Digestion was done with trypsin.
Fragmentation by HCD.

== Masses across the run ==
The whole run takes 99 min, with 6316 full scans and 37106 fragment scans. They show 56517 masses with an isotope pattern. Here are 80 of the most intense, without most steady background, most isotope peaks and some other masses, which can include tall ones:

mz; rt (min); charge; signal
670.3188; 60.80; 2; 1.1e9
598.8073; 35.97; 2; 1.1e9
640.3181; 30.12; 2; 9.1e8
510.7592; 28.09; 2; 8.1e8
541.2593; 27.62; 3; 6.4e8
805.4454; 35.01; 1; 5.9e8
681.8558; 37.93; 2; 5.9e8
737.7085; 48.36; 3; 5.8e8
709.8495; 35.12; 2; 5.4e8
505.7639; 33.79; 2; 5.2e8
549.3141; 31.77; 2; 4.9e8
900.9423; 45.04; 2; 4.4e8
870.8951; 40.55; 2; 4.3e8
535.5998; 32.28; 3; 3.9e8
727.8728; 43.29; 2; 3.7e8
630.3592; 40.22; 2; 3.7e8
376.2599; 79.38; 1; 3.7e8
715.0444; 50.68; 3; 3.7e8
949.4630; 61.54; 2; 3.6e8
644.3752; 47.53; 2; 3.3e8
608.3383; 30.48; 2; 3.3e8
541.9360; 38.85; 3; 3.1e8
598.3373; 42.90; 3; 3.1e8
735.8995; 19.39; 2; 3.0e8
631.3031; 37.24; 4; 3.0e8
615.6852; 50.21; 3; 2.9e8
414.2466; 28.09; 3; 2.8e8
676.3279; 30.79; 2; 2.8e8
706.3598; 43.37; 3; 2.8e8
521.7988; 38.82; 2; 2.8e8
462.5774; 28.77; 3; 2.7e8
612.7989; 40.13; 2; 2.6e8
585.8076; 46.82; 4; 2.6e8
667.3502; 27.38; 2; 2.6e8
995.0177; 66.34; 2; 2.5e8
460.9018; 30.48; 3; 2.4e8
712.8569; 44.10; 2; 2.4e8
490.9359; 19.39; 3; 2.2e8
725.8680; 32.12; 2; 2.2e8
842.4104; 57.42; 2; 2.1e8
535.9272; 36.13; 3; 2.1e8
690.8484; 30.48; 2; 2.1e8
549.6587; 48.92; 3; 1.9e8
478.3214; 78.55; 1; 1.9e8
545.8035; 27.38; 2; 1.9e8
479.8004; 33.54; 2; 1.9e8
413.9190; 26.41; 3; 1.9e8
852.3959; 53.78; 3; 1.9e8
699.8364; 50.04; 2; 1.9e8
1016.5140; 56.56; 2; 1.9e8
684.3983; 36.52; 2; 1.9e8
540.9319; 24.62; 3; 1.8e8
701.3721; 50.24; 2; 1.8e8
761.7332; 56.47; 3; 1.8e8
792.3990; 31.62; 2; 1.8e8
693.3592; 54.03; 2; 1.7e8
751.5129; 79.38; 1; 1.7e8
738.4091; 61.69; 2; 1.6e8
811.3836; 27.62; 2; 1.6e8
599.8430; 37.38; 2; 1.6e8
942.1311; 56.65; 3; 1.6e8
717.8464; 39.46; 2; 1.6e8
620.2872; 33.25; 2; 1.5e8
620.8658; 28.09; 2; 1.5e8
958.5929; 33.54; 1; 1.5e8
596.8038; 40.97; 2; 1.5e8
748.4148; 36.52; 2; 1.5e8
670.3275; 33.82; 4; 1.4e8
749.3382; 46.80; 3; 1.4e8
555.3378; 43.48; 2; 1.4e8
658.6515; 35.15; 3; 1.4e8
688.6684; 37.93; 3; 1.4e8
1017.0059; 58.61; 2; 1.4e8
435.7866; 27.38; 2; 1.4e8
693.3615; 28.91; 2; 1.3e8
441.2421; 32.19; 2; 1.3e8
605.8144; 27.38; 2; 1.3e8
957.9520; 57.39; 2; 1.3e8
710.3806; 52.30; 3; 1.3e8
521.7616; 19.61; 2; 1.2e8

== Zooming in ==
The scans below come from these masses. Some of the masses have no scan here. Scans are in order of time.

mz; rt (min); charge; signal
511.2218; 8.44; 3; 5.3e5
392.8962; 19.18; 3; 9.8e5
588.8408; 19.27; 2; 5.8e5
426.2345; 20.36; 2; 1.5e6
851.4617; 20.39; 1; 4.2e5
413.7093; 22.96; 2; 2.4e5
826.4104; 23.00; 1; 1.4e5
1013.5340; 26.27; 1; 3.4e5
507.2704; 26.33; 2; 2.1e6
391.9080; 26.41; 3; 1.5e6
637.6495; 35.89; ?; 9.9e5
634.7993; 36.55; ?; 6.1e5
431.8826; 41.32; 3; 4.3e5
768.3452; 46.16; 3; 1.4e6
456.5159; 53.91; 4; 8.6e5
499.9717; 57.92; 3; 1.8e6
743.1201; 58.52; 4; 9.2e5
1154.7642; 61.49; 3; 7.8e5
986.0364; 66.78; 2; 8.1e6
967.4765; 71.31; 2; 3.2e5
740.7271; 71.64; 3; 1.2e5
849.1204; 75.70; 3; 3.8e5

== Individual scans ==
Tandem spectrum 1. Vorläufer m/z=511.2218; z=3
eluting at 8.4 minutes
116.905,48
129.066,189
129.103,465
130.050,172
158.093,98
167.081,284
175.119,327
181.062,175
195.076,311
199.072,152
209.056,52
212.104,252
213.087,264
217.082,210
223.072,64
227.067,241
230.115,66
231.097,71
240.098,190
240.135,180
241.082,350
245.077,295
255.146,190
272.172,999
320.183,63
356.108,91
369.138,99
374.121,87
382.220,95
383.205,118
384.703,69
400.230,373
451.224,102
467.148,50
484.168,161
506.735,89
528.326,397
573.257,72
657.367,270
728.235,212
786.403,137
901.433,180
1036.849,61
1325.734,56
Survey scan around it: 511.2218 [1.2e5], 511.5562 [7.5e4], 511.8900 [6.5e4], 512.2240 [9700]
Peaks accounted for: 175.119 y1; 272.172 y2; 400.230 y3; 528.326 y4; 657.367 y5; 786.403 y6; 901.433 y7; 451.224 y7(2+); 573.257 y9(2+); 158.093 y1-NH3; 255.146 y2-NH3; 382.220 y3-H2O; 383.205 y3-NH3; 320.183 y5-H2O(2+); 384.703 y6-H2O(2+); 506.735 y8-H2O(2+); 240.098 b2-H2O; 241.082 b2-NH3; 369.138 b3-H2O; 484.168 b4-H2O; 728.235 b6-H2O; 230.115 a2; 217.082 ED-CO internal; 227.067 ED-H2O internal; 245.077 ED internal; 356.108 EED-H2O internal; 374.121 EED internal
Sequences that fit:
* QEEDEDEEKQPR [99%]

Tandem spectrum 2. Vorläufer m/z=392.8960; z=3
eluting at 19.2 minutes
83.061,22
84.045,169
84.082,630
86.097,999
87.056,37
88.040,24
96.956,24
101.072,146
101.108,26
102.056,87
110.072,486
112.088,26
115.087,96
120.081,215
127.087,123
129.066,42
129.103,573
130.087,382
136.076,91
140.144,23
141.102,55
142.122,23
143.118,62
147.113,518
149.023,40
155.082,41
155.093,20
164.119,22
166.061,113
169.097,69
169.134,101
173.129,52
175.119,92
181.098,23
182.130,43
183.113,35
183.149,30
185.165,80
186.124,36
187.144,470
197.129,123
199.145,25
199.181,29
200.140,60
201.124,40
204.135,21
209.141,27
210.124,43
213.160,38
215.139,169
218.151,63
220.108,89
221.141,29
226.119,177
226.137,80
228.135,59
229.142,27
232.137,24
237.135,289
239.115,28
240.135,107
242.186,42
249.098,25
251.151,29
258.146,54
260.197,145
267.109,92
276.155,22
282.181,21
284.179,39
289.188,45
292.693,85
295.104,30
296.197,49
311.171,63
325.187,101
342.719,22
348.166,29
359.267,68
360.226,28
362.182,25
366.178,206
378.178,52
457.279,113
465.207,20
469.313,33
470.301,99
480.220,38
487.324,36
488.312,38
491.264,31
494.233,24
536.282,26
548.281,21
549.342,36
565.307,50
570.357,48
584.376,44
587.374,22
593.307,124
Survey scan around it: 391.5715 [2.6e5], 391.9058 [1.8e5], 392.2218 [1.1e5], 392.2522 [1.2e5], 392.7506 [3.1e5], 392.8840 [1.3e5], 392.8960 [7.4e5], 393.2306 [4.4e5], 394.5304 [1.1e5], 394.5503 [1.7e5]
Peaks accounted for: 147.113 y1; 260.197 y2; 359.267 y3; 487.324 y4; 584.376 y5; 292.693 y5(2+); 237.135 b2; 366.178 b3; 240.135 b4(2+); 536.282 b5; 593.307 b6; 129.103 y1-H2O; 130.087 y1-NH3; 242.186 y2-H2O; 469.313 y4-H2O; 470.301 y4-NH3; 284.179 y5-NH3(2+); 348.166 b3-H2O; 209.141 a2; 565.307 a6; 228.135 LGG internal; 325.187 PQV internal; 84.045 imm. E-H2O; 84.082 imm. K-NH3; 86.097 imm. L/I; 101.072 imm. Q; 101.108 imm. K; 102.056 imm. E; 110.072 imm. H
Sequences that fit:
* VHELGGPQVLK [99%]

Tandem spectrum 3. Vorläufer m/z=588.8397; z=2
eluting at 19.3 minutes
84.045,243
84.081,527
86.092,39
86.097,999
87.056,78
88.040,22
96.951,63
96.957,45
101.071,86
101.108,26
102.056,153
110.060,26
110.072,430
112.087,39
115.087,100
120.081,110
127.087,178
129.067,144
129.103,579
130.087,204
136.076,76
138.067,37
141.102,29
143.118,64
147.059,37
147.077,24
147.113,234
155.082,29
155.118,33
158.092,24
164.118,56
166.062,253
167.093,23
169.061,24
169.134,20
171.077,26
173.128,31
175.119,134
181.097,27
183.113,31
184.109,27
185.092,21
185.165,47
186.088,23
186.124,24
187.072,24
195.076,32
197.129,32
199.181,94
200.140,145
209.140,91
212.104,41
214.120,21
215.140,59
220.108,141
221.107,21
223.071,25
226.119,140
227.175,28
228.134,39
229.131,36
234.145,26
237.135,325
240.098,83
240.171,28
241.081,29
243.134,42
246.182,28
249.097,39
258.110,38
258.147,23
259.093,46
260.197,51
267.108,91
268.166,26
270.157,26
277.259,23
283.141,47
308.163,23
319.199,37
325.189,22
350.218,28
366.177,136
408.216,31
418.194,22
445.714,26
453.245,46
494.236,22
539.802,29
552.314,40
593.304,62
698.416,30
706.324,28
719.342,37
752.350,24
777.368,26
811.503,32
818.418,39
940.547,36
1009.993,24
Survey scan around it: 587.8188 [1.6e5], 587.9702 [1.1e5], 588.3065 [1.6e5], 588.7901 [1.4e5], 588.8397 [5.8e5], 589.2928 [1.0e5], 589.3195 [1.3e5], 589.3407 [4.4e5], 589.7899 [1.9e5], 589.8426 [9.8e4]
The same neutral mass as scan 2, at another charge and at about the same time. Recurring here: scan 2's b2, b3, b6, y1 and y2.
Peaks accounted for: 147.113 y1; 260.197 y2; 698.416 y7; 811.503 y8; 940.547 y9; 237.135 b2; 366.177 b3; 593.304 b6; 818.418 b8; 129.103 y1-H2O; 130.087 y1-NH3; 209.140 a2; 212.104 GGP internal; 228.134 LGG internal; 283.141 GPQ internal; 325.189 PQV internal; 84.045 imm. E-H2O; 84.081 imm. K-NH3; 86.097 imm. L/I; 101.071 imm. Q; 101.108 imm. K; 102.056 imm. E; 110.072 imm. H
Sequences that fit:
* VHELGGPQVLK [99%]

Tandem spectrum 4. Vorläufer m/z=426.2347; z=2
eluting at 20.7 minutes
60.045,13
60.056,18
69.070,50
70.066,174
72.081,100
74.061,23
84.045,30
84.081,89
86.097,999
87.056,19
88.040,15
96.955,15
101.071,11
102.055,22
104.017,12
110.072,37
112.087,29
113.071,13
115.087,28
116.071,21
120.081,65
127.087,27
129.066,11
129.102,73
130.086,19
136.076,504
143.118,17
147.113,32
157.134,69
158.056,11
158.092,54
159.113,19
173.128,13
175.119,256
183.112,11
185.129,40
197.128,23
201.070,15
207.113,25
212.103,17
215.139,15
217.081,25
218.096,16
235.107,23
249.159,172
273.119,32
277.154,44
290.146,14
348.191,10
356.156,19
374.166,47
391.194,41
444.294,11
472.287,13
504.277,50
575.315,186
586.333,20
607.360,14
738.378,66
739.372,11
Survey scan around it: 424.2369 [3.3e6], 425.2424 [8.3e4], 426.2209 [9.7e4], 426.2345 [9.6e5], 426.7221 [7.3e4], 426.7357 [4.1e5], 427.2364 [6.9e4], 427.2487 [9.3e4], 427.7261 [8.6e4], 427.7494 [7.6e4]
Peaks accounted for: 175.119 y1; 290.146 y2; 391.194 y3; 504.277 y4; 575.315 y5; 738.378 y6; 277.154 b2; 348.191 b3; 158.092 y1-NH3; 273.119 y2-NH3; 374.166 y3-NH3; 249.159 a2; 157.134 AI-CO internal; 185.129 AI internal; 197.128 IT-H2O internal; 207.113 YA-CO internal; 215.139 IT internal; 217.081 TD internal; 235.107 YA internal; 74.061 imm. T; 86.097 imm. L/I; 88.040 imm. D; 112.087 imm. R-NH3; 136.076 imm. Y
Sequences that fit:
* IYAITDR [99%]

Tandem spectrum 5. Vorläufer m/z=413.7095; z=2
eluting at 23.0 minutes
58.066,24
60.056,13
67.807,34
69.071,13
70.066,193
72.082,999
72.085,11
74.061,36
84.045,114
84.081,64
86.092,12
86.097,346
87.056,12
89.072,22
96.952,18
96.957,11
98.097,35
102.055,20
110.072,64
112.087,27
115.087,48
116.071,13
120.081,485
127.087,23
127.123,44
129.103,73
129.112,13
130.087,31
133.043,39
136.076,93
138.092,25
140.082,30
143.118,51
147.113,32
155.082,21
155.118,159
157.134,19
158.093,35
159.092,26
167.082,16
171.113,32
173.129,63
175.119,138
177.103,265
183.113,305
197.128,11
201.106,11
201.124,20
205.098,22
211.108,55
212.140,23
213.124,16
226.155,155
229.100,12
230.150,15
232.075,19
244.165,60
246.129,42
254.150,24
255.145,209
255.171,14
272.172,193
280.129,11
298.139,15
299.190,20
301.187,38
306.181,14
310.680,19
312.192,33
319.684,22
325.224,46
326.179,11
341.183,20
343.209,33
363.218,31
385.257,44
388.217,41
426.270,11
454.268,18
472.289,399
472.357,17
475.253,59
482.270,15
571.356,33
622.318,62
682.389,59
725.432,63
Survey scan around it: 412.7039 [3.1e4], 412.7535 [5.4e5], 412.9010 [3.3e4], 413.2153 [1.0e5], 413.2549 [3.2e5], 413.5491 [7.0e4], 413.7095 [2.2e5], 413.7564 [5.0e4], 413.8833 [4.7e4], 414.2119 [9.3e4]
Peaks accounted for: 147.113 y1; 244.165 y2; 301.187 y3; 388.217 y4; 475.253 y5; 622.318 y6; 205.098 b2; 129.103 y1-H2O; 130.087 y1-NH3; 226.155 y2-H2O; 177.103 a2; 70.066 imm. P; 84.081 imm. K-NH3; 120.081 imm. F
Sequences that fit:
* GFFSSGPK [99%]

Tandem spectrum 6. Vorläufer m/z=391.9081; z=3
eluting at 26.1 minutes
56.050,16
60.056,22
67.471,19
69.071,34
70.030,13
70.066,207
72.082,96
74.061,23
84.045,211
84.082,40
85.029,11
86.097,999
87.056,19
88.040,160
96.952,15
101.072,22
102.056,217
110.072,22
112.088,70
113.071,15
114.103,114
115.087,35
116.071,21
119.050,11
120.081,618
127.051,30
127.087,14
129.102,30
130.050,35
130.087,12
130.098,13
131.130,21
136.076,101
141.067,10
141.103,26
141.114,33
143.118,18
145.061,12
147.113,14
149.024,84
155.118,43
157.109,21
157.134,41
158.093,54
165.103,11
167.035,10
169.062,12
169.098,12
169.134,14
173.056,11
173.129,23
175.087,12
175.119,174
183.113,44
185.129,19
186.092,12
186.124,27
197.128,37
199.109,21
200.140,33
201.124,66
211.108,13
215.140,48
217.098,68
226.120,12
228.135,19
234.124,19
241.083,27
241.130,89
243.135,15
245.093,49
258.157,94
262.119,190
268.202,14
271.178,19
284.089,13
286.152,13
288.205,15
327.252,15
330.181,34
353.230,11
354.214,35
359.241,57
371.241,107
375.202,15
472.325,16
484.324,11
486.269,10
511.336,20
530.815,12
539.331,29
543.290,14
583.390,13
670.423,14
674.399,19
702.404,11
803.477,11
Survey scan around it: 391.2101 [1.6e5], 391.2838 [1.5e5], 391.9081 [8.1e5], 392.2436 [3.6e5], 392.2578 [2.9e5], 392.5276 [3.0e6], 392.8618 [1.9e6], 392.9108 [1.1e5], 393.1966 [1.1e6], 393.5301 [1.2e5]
Peaks accounted for: 175.119 y1; 288.205 y2; 359.241 y3; 472.325 y4; 803.477 y7; 530.815 y9(2+); 215.140 b2; 371.241 b3; 186.124 b3(2+); 539.331 b5; 157.109 y1-H2O; 158.093 y1-NH3; 271.178 y2-NH3; 197.128 b2-H2O; 353.230 b3-H2O; 354.214 b3-NH3; 511.336 a5; 70.066 imm. P; 74.061 imm. T; 86.097 imm. L/I; 112.088 imm. R-NH3; 136.076 imm. Y
Sequences that fit:
* LTRPAYIALR [99%]

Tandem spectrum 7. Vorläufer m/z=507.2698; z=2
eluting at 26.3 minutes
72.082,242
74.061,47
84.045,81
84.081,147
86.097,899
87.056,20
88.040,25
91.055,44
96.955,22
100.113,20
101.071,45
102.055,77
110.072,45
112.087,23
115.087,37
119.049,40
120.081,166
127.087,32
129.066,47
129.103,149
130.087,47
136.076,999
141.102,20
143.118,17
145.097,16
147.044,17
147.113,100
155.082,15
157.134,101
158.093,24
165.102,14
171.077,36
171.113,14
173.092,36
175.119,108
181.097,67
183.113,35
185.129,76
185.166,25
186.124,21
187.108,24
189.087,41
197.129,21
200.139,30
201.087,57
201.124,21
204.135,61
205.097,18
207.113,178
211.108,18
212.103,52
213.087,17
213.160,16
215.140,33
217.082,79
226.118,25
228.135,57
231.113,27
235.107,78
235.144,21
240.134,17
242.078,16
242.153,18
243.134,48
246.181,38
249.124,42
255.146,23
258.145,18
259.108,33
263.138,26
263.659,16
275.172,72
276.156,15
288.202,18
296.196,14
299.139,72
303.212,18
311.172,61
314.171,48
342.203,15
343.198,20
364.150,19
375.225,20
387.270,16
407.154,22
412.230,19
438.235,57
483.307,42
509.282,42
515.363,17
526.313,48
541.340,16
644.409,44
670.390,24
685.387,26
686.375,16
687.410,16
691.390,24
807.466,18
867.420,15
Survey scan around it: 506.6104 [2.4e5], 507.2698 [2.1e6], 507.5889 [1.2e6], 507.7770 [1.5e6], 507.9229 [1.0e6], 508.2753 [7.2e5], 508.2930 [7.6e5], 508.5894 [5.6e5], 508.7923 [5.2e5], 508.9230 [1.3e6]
Peaks accounted for: 147.113 y1; 204.135 y2; 275.172 y3; 438.235 y4; 235.107 b2; 364.150 b3; 867.420 b8; 129.103 y1-H2O; 130.087 y1-NH3; 186.124 y2-H2O; 187.108 y2-NH3; 258.145 y3-NH3; 211.108 y4-NH3(2+); 207.113 a2; 101.071 AG-CO internal; 129.066 AG internal; 173.092 AE-CO internal; 185.166 LV-CO internal; 201.087 AE internal; 213.160 LV internal; 215.140 EL-CO internal; 235.144 VY-CO internal; 243.134 EL internal; 263.138 VY internal; 314.171 AEL internal; 342.203 ELV internal; 72.082 imm. V; 84.045 imm. E-H2O; 84.081 imm. K-NH3; 86.097 imm. L/I; 102.055 imm. E; 136.076 imm. Y
Sequences that fit:
* YAELVYAGK [99%]

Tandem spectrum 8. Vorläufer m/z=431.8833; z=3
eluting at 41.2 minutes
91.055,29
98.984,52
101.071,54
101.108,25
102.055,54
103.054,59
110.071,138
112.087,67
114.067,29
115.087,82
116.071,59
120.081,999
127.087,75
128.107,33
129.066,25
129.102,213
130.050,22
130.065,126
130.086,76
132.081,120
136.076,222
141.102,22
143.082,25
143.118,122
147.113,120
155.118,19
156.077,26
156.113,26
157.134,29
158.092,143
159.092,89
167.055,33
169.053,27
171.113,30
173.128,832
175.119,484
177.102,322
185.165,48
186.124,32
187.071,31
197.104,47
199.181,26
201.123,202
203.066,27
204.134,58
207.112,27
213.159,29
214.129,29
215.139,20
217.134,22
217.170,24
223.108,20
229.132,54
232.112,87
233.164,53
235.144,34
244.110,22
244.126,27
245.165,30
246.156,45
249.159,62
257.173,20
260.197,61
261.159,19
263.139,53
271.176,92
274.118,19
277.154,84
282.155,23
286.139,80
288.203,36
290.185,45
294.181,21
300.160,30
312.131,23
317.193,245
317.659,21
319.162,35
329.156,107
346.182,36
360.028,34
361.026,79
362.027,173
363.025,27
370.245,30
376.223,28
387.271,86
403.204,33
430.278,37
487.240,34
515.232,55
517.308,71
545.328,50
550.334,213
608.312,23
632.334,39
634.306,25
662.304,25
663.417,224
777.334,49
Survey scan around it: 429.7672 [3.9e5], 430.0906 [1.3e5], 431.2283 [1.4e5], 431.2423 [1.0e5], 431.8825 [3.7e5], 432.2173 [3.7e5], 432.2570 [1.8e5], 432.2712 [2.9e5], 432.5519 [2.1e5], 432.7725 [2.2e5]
Peaks accounted for: 175.119 y1; 246.156 y2; 317.193 y3; 430.278 y4; 517.308 y5; 632.334 y6; 214.129 b2; 329.156 b3; 515.232 b4; 662.304 b5; 777.334 b6; 158.092 y1-NH3; 229.132 y2-NH3; 197.104 b2-NH3; 312.131 b3-NH3; 156.077 b3-H2O(2+); 487.240 a4; 634.306 a5; 112.087 imm. R-NH3; 120.081 imm. F; 159.092 imm. W
Sequences that fit:
* GRDWFDSIAAR [98%]

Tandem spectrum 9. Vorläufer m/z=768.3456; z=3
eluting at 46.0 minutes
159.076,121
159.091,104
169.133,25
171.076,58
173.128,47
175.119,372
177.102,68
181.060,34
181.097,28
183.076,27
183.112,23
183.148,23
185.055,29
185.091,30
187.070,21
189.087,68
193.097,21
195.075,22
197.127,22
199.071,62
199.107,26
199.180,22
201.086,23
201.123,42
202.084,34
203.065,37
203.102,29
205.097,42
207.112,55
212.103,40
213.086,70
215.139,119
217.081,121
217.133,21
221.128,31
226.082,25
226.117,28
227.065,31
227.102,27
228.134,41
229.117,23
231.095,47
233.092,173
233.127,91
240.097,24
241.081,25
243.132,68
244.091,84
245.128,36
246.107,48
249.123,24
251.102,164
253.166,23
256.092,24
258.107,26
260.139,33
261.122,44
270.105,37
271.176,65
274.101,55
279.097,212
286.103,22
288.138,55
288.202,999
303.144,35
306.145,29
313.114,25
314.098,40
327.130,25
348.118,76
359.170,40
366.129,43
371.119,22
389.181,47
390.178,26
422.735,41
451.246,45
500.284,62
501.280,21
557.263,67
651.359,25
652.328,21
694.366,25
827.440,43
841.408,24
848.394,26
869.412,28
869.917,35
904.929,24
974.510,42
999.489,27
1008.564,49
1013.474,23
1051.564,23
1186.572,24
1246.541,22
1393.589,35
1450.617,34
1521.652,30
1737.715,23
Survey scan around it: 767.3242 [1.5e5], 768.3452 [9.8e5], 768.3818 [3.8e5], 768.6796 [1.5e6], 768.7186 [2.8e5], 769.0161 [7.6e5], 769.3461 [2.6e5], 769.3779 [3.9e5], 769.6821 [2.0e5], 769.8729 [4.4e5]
Peaks accounted for: 175.119 y1; 288.202 y2; 500.284 y4; 422.735 y7(2+); 652.328 y10(2+); 869.412 y14(2+); 904.929 y15(2+); 279.097 b2; 366.129 b3; 271.176 y2-NH3; 827.440 y7-NH3; 999.489 y8-NH3; 348.118 b3-H2O; 251.102 a2; 171.076 ST-H2O internal; 177.102 GF-CO internal; 183.076 EA-H2O internal; 185.055 DS-H2O internal; 185.091 PD-CO internal; 189.087 ST internal; 199.071 SE-H2O internal; 201.086 EA internal; 201.123 DL-CO internal; 203.065 DS internal; 205.097 GF internal; 213.086 PD internal; 217.081 SE internal; 221.128 FT-CO internal; 229.117 DL internal; 240.097 EAG-H2O internal; 249.123 FT internal; 258.107 EAG internal; 306.145 GFT internal; 159.091 imm. W; 869.917 y14(2+) M+1
Sequences that fit:
* YDSEAGFTETWD[+57.0215]STRPDLR [70%]

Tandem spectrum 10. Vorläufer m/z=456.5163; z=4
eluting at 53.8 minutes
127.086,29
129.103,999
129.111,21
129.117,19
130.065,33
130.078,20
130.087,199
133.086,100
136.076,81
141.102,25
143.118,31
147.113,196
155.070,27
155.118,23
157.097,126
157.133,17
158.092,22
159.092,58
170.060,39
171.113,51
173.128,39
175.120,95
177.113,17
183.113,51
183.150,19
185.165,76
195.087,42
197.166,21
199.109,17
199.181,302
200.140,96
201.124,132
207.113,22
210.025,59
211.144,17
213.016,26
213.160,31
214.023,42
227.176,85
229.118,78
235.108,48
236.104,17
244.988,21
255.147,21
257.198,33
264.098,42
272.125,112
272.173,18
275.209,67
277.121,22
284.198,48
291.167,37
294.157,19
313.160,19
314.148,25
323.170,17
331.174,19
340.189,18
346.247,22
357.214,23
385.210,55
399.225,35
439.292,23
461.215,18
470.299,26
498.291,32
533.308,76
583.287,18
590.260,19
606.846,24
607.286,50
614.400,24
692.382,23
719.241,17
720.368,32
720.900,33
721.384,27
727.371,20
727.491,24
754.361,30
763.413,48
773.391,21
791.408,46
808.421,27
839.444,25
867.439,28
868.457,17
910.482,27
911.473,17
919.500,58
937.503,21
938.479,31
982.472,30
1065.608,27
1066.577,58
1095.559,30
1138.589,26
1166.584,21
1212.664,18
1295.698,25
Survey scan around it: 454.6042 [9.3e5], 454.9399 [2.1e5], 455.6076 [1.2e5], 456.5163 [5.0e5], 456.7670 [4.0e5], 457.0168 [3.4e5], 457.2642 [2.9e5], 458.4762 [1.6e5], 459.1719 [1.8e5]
Peaks accounted for: 147.113 y1; 275.209 y2; 346.247 y3; 1065.608 y9; 533.308 y9(2+); 606.846 y10(2+); 720.900 y12(2+); 227.176 b2; 284.198 b3; 498.291 b5; 129.103 y1-H2O; 130.087 y1-NH3; 257.198 y2-H2O; 199.181 a2; 470.299 a5; 272.125 GVD internal; 313.160 SSR-H2O internal; 331.174 SSR internal; 385.210 IGVD internal
Sequences that fit:
* IIGVDLFSSRFELAKK [99%]

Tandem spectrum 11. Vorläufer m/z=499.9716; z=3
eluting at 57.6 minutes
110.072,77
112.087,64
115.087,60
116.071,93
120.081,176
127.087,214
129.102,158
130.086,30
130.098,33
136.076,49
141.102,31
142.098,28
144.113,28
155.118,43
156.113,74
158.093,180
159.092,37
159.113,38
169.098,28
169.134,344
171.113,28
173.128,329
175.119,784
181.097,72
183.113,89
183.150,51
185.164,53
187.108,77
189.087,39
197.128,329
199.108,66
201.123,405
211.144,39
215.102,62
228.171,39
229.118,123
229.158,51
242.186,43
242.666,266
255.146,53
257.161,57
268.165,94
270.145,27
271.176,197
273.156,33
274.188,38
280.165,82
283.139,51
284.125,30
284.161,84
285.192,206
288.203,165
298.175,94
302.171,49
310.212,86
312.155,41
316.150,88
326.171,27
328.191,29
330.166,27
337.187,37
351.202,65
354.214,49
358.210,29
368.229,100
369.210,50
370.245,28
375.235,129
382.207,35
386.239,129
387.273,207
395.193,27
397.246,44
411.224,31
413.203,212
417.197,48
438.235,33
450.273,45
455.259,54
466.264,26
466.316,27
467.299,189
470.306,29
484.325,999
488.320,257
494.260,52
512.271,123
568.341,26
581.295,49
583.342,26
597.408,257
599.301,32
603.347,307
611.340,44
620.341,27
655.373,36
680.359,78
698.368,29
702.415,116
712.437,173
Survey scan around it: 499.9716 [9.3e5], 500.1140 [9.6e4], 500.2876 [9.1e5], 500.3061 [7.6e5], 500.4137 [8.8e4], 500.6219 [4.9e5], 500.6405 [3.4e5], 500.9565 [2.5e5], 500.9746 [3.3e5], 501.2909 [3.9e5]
Peaks accounted for: 175.119 y1; 288.203 y2; 387.273 y3; 484.325 y4; 242.666 y4(2+); 597.408 y5; 712.437 y6; 285.192 b2; 386.239 b3; 158.093 y1-NH3; 271.176 y2-NH3; 370.245 y3-NH3; 466.316 y4-H2O; 268.165 b2-NH3; 368.229 b3-H2O; 369.210 b3-NH3; 467.299 b4-H2O; 568.341 b5-H2O; 655.373 b6-H2O; 328.191 b6-H2O(2+); 284.161 TVT-H2O internal; 302.171 TVT internal; 310.212 LPV internal; 316.150 SLD internal; 326.171 DLP internal; 417.197 TSLD internal; 112.087 imm. R-NH3
Sequences that fit:
* IK[+43.0058]TVTSLDLPVLR [75%]
* [+43.0058]-IKTVTSLDLPVLR [15%]
The peaks do not settle the modification site.

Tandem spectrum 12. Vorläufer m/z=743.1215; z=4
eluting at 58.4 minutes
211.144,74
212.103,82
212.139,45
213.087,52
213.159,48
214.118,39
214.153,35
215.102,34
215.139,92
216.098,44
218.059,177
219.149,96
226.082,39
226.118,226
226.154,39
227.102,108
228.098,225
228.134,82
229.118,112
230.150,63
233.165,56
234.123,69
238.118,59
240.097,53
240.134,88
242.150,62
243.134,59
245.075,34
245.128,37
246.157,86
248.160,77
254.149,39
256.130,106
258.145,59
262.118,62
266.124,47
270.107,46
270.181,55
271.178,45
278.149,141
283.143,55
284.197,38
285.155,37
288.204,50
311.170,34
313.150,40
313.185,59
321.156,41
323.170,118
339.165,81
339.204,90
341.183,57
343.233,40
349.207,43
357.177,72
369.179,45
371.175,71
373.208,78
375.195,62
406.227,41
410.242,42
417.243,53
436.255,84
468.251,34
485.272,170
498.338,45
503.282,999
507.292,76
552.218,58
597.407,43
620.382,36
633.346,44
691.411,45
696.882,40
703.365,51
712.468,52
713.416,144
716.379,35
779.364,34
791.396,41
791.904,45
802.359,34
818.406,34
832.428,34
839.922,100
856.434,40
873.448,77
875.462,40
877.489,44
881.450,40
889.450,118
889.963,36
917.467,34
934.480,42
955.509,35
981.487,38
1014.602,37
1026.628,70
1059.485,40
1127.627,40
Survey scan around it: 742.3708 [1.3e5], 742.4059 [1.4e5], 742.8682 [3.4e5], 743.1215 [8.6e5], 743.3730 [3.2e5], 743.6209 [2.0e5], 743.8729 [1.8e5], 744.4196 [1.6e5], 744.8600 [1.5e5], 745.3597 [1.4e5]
Peaks accounted for: 248.160 y2; 349.207 y3; 406.227 y4; 503.282 y5; 713.416 y7; 873.448 y8; 218.059 b2; 791.904 b14(2+); 230.150 y2-H2O; 485.272 y5-H2O; 238.118 PGT-H2O internal; 256.130 PGT internal; 313.185 QLA internal; 323.170 PPQ internal; 339.204 PQL internal; 357.177 PGTT internal; 371.175 C[+57.0215]PI internal; 410.242 PQLA internal; 436.255 PPQL internal; 507.292 PPQLA internal
Sequences that fit:
* GC[+57.0215]TPPQLALAWLHHQGNDVC[+57.0215]PIPGTTK at M+1 [90%]

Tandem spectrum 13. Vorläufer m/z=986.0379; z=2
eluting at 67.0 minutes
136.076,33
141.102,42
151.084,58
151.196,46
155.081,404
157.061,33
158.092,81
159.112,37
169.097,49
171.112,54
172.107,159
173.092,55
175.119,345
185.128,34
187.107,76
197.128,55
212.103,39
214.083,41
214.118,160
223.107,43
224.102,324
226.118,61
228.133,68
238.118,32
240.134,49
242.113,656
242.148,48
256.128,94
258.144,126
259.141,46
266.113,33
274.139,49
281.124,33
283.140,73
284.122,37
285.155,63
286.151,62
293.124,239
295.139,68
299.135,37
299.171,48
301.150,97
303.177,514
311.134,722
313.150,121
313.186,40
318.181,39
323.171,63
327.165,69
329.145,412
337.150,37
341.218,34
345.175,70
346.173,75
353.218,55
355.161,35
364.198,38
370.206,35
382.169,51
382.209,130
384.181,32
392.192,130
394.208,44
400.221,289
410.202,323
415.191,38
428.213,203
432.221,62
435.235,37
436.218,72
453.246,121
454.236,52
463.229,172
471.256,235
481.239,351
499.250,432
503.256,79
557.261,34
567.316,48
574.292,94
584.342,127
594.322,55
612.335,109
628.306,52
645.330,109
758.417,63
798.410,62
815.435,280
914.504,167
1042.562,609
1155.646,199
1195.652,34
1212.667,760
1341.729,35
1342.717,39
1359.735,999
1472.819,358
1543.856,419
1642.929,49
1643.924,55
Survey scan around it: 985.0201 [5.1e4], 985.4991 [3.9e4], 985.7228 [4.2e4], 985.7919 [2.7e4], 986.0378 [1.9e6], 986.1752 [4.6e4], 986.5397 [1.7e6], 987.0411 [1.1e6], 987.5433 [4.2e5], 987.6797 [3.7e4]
Peaks accounted for: nothing assigned
Sequences that fit: no peptide assigned

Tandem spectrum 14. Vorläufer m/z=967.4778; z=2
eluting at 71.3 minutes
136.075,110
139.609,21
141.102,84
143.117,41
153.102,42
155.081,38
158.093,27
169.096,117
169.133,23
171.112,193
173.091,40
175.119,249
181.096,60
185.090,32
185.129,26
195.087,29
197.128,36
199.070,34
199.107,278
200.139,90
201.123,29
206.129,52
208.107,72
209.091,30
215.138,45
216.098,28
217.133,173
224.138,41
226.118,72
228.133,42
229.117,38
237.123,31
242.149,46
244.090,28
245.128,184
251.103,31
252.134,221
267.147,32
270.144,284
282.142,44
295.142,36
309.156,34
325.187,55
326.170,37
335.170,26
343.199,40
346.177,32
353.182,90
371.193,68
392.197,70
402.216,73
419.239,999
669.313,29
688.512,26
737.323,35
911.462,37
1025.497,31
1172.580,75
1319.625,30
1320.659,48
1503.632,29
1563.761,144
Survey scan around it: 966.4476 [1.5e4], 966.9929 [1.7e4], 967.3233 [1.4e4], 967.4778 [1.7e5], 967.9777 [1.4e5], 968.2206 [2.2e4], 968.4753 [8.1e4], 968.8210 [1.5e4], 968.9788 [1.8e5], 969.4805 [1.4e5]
Peaks accounted for: 175.119 y1; 419.239 y3; 911.462 y7; 1025.497 y8; 1172.580 y9; 1319.625 y10; 1563.761 y12; 199.107 b2; 270.144 b3; 371.193 b4; 158.093 y1-NH3; 402.216 y3-NH3; 181.096 b2-H2O; 252.134 b3-H2O; 353.182 b4-H2O; 171.112 a2; 242.149 a3; 343.199 a4; 141.102 PA-CO internal; 155.081 AT-H2O internal; 169.096 PA internal; 173.091 AT internal; 197.128 TL-H2O internal; 215.138 TL internal; 216.098 NT internal; 217.133 PF-CO internal; 245.128 PF internal; 267.147 FF-CO internal; 295.142 FF internal; 346.177 TPF internal; 392.197 PFF internal; 136.075 imm. Y
Sequences that fit:
* TPATPFFFNTLYDPFR [99%]

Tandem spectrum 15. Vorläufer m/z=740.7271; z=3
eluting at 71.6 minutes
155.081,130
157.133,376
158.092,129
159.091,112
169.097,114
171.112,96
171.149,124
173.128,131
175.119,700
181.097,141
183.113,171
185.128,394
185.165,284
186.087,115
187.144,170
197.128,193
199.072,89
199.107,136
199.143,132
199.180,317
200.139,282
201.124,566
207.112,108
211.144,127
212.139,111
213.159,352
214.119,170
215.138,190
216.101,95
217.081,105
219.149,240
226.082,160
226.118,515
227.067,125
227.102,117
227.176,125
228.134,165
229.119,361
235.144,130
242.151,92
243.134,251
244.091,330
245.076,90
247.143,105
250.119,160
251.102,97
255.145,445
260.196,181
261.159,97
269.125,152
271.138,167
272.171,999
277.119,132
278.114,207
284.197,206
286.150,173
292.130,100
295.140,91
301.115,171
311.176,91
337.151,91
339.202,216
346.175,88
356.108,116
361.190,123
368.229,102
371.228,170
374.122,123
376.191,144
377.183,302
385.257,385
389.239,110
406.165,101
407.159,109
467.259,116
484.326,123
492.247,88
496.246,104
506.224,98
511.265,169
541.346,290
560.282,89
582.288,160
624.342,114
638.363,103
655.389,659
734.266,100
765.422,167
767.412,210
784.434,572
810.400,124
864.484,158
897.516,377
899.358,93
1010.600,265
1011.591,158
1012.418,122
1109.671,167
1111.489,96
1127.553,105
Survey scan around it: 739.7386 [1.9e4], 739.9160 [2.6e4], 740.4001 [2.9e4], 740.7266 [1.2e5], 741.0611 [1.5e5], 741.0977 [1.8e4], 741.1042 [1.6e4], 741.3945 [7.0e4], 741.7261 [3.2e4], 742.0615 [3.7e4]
Peaks accounted for: 175.119 y1; 272.171 y2; 385.257 y3; 484.326 y4; 541.346 y5; 655.389 y6; 784.434 y7; 897.516 y8; 1010.600 y9; 1109.671 y10; 201.124 b2; 492.247 b4; 1012.418 b8; 1111.489 b9; 158.092 y1-NH3; 255.145 y2-NH3; 368.229 y3-NH3; 638.363 y6-NH3; 767.412 y7-NH3; 183.113 b2-H2O; 346.175 b3-H2O; 173.128 a2; 271.138 NGV internal; 301.115 ENG internal; 356.108 DEE-H2O internal; 374.122 DEE internal; 407.159 YQD internal
Sequences that fit:
* LSYQDEEFVVLLENGVIPR [90%]

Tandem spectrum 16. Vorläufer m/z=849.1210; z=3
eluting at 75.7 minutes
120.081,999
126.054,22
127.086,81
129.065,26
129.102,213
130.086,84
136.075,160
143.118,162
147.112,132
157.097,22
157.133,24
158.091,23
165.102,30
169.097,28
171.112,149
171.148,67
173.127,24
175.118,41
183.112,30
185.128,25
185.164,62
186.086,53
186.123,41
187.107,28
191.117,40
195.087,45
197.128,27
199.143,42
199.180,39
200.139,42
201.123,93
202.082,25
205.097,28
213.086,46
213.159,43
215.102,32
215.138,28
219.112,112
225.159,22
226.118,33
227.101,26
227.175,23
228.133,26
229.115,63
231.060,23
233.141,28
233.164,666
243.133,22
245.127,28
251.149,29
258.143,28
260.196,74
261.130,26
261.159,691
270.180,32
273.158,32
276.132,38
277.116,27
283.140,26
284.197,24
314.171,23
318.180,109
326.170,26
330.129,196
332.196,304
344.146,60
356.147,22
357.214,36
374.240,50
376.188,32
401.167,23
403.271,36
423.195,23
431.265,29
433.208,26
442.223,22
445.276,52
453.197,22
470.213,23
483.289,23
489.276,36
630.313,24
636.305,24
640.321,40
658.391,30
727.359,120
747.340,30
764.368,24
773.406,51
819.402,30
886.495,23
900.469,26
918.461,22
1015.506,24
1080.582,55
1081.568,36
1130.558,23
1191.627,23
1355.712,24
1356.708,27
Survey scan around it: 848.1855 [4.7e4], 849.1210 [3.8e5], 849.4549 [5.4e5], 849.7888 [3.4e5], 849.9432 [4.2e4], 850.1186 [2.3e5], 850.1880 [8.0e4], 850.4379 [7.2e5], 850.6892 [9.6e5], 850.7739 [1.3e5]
Peaks accounted for: 147.112 y1; 260.196 y2; 374.240 y3; 445.276 y4; 658.391 y6; 773.406 y7; 886.495 y8; 1080.582 y10; 1355.712 y12; 261.159 b2; 332.196 b3; 431.265 b4; 129.102 y1-H2O; 130.086 y1-NH3; 357.214 y3-NH3; 1191.627 y11-NH3; 233.164 a2; 403.271 a4; 143.118 AV-CO internal; 158.091 QG-CO internal; 171.112 AV internal; 171.148 VV-CO internal; 186.086 QG internal; 187.107 VD-CO internal; 191.117 FA-CO internal; 195.087 GH internal; 199.143 VV internal; 200.139 NL-CO internal; 205.097 FG internal; 215.102 VD internal; 219.112 FA internal; 228.133 NL internal; 231.060 DD internal; 251.149 HI internal; 270.180 AVV internal; 276.132 FQ internal; 314.171 VVD internal; 318.180 FAV internal; 330.129 VDD internal; 344.146 DDI internal; 376.188 DIF internal; 423.195 GHID internal; 433.208 DIFG internal; 470.213 FQGH internal; 120.081 imm. F; 1356.708 y12 M+1
Sequences that fit:
* LFAVVDDIFGLFQGHIDNVANLK [99%]

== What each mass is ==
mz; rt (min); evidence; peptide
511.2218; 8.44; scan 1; QEEDEDEEKQPR
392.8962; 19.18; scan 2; VHELGGPQVLK
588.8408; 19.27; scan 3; VHELGGPQVLK
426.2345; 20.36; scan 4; IYAITDR
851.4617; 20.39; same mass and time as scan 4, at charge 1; IYAITDR
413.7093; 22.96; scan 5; GFFSSGPK
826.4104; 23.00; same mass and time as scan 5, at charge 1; GFFSSGPK
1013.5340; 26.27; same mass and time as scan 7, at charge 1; YAELVYAGK
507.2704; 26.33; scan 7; YAELVYAGK
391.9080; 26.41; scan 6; LTRPAYIALR
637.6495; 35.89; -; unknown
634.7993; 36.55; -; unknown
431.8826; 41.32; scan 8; GRDWFDSIAAR
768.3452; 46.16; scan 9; YDSEAGFTETWD[+57.0215]STRPDLR (uncertain)
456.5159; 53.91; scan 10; IIGVDLFSSRFELAKK
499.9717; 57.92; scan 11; IK[+43.0058]TVTSLDLPVLR (site uncertain)
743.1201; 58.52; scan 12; GC[+57.0215]TPPQLALAWLHHQGNDVC[+57.0215]PIPGTTK at M+1
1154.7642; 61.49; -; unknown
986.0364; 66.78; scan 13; unknown
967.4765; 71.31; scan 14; TPATPFFFNTLYDPFR
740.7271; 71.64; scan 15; LSYQDEEFVVLLENGVIPR
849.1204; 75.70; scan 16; LFAVVDDIFGLFQGHIDNVANLK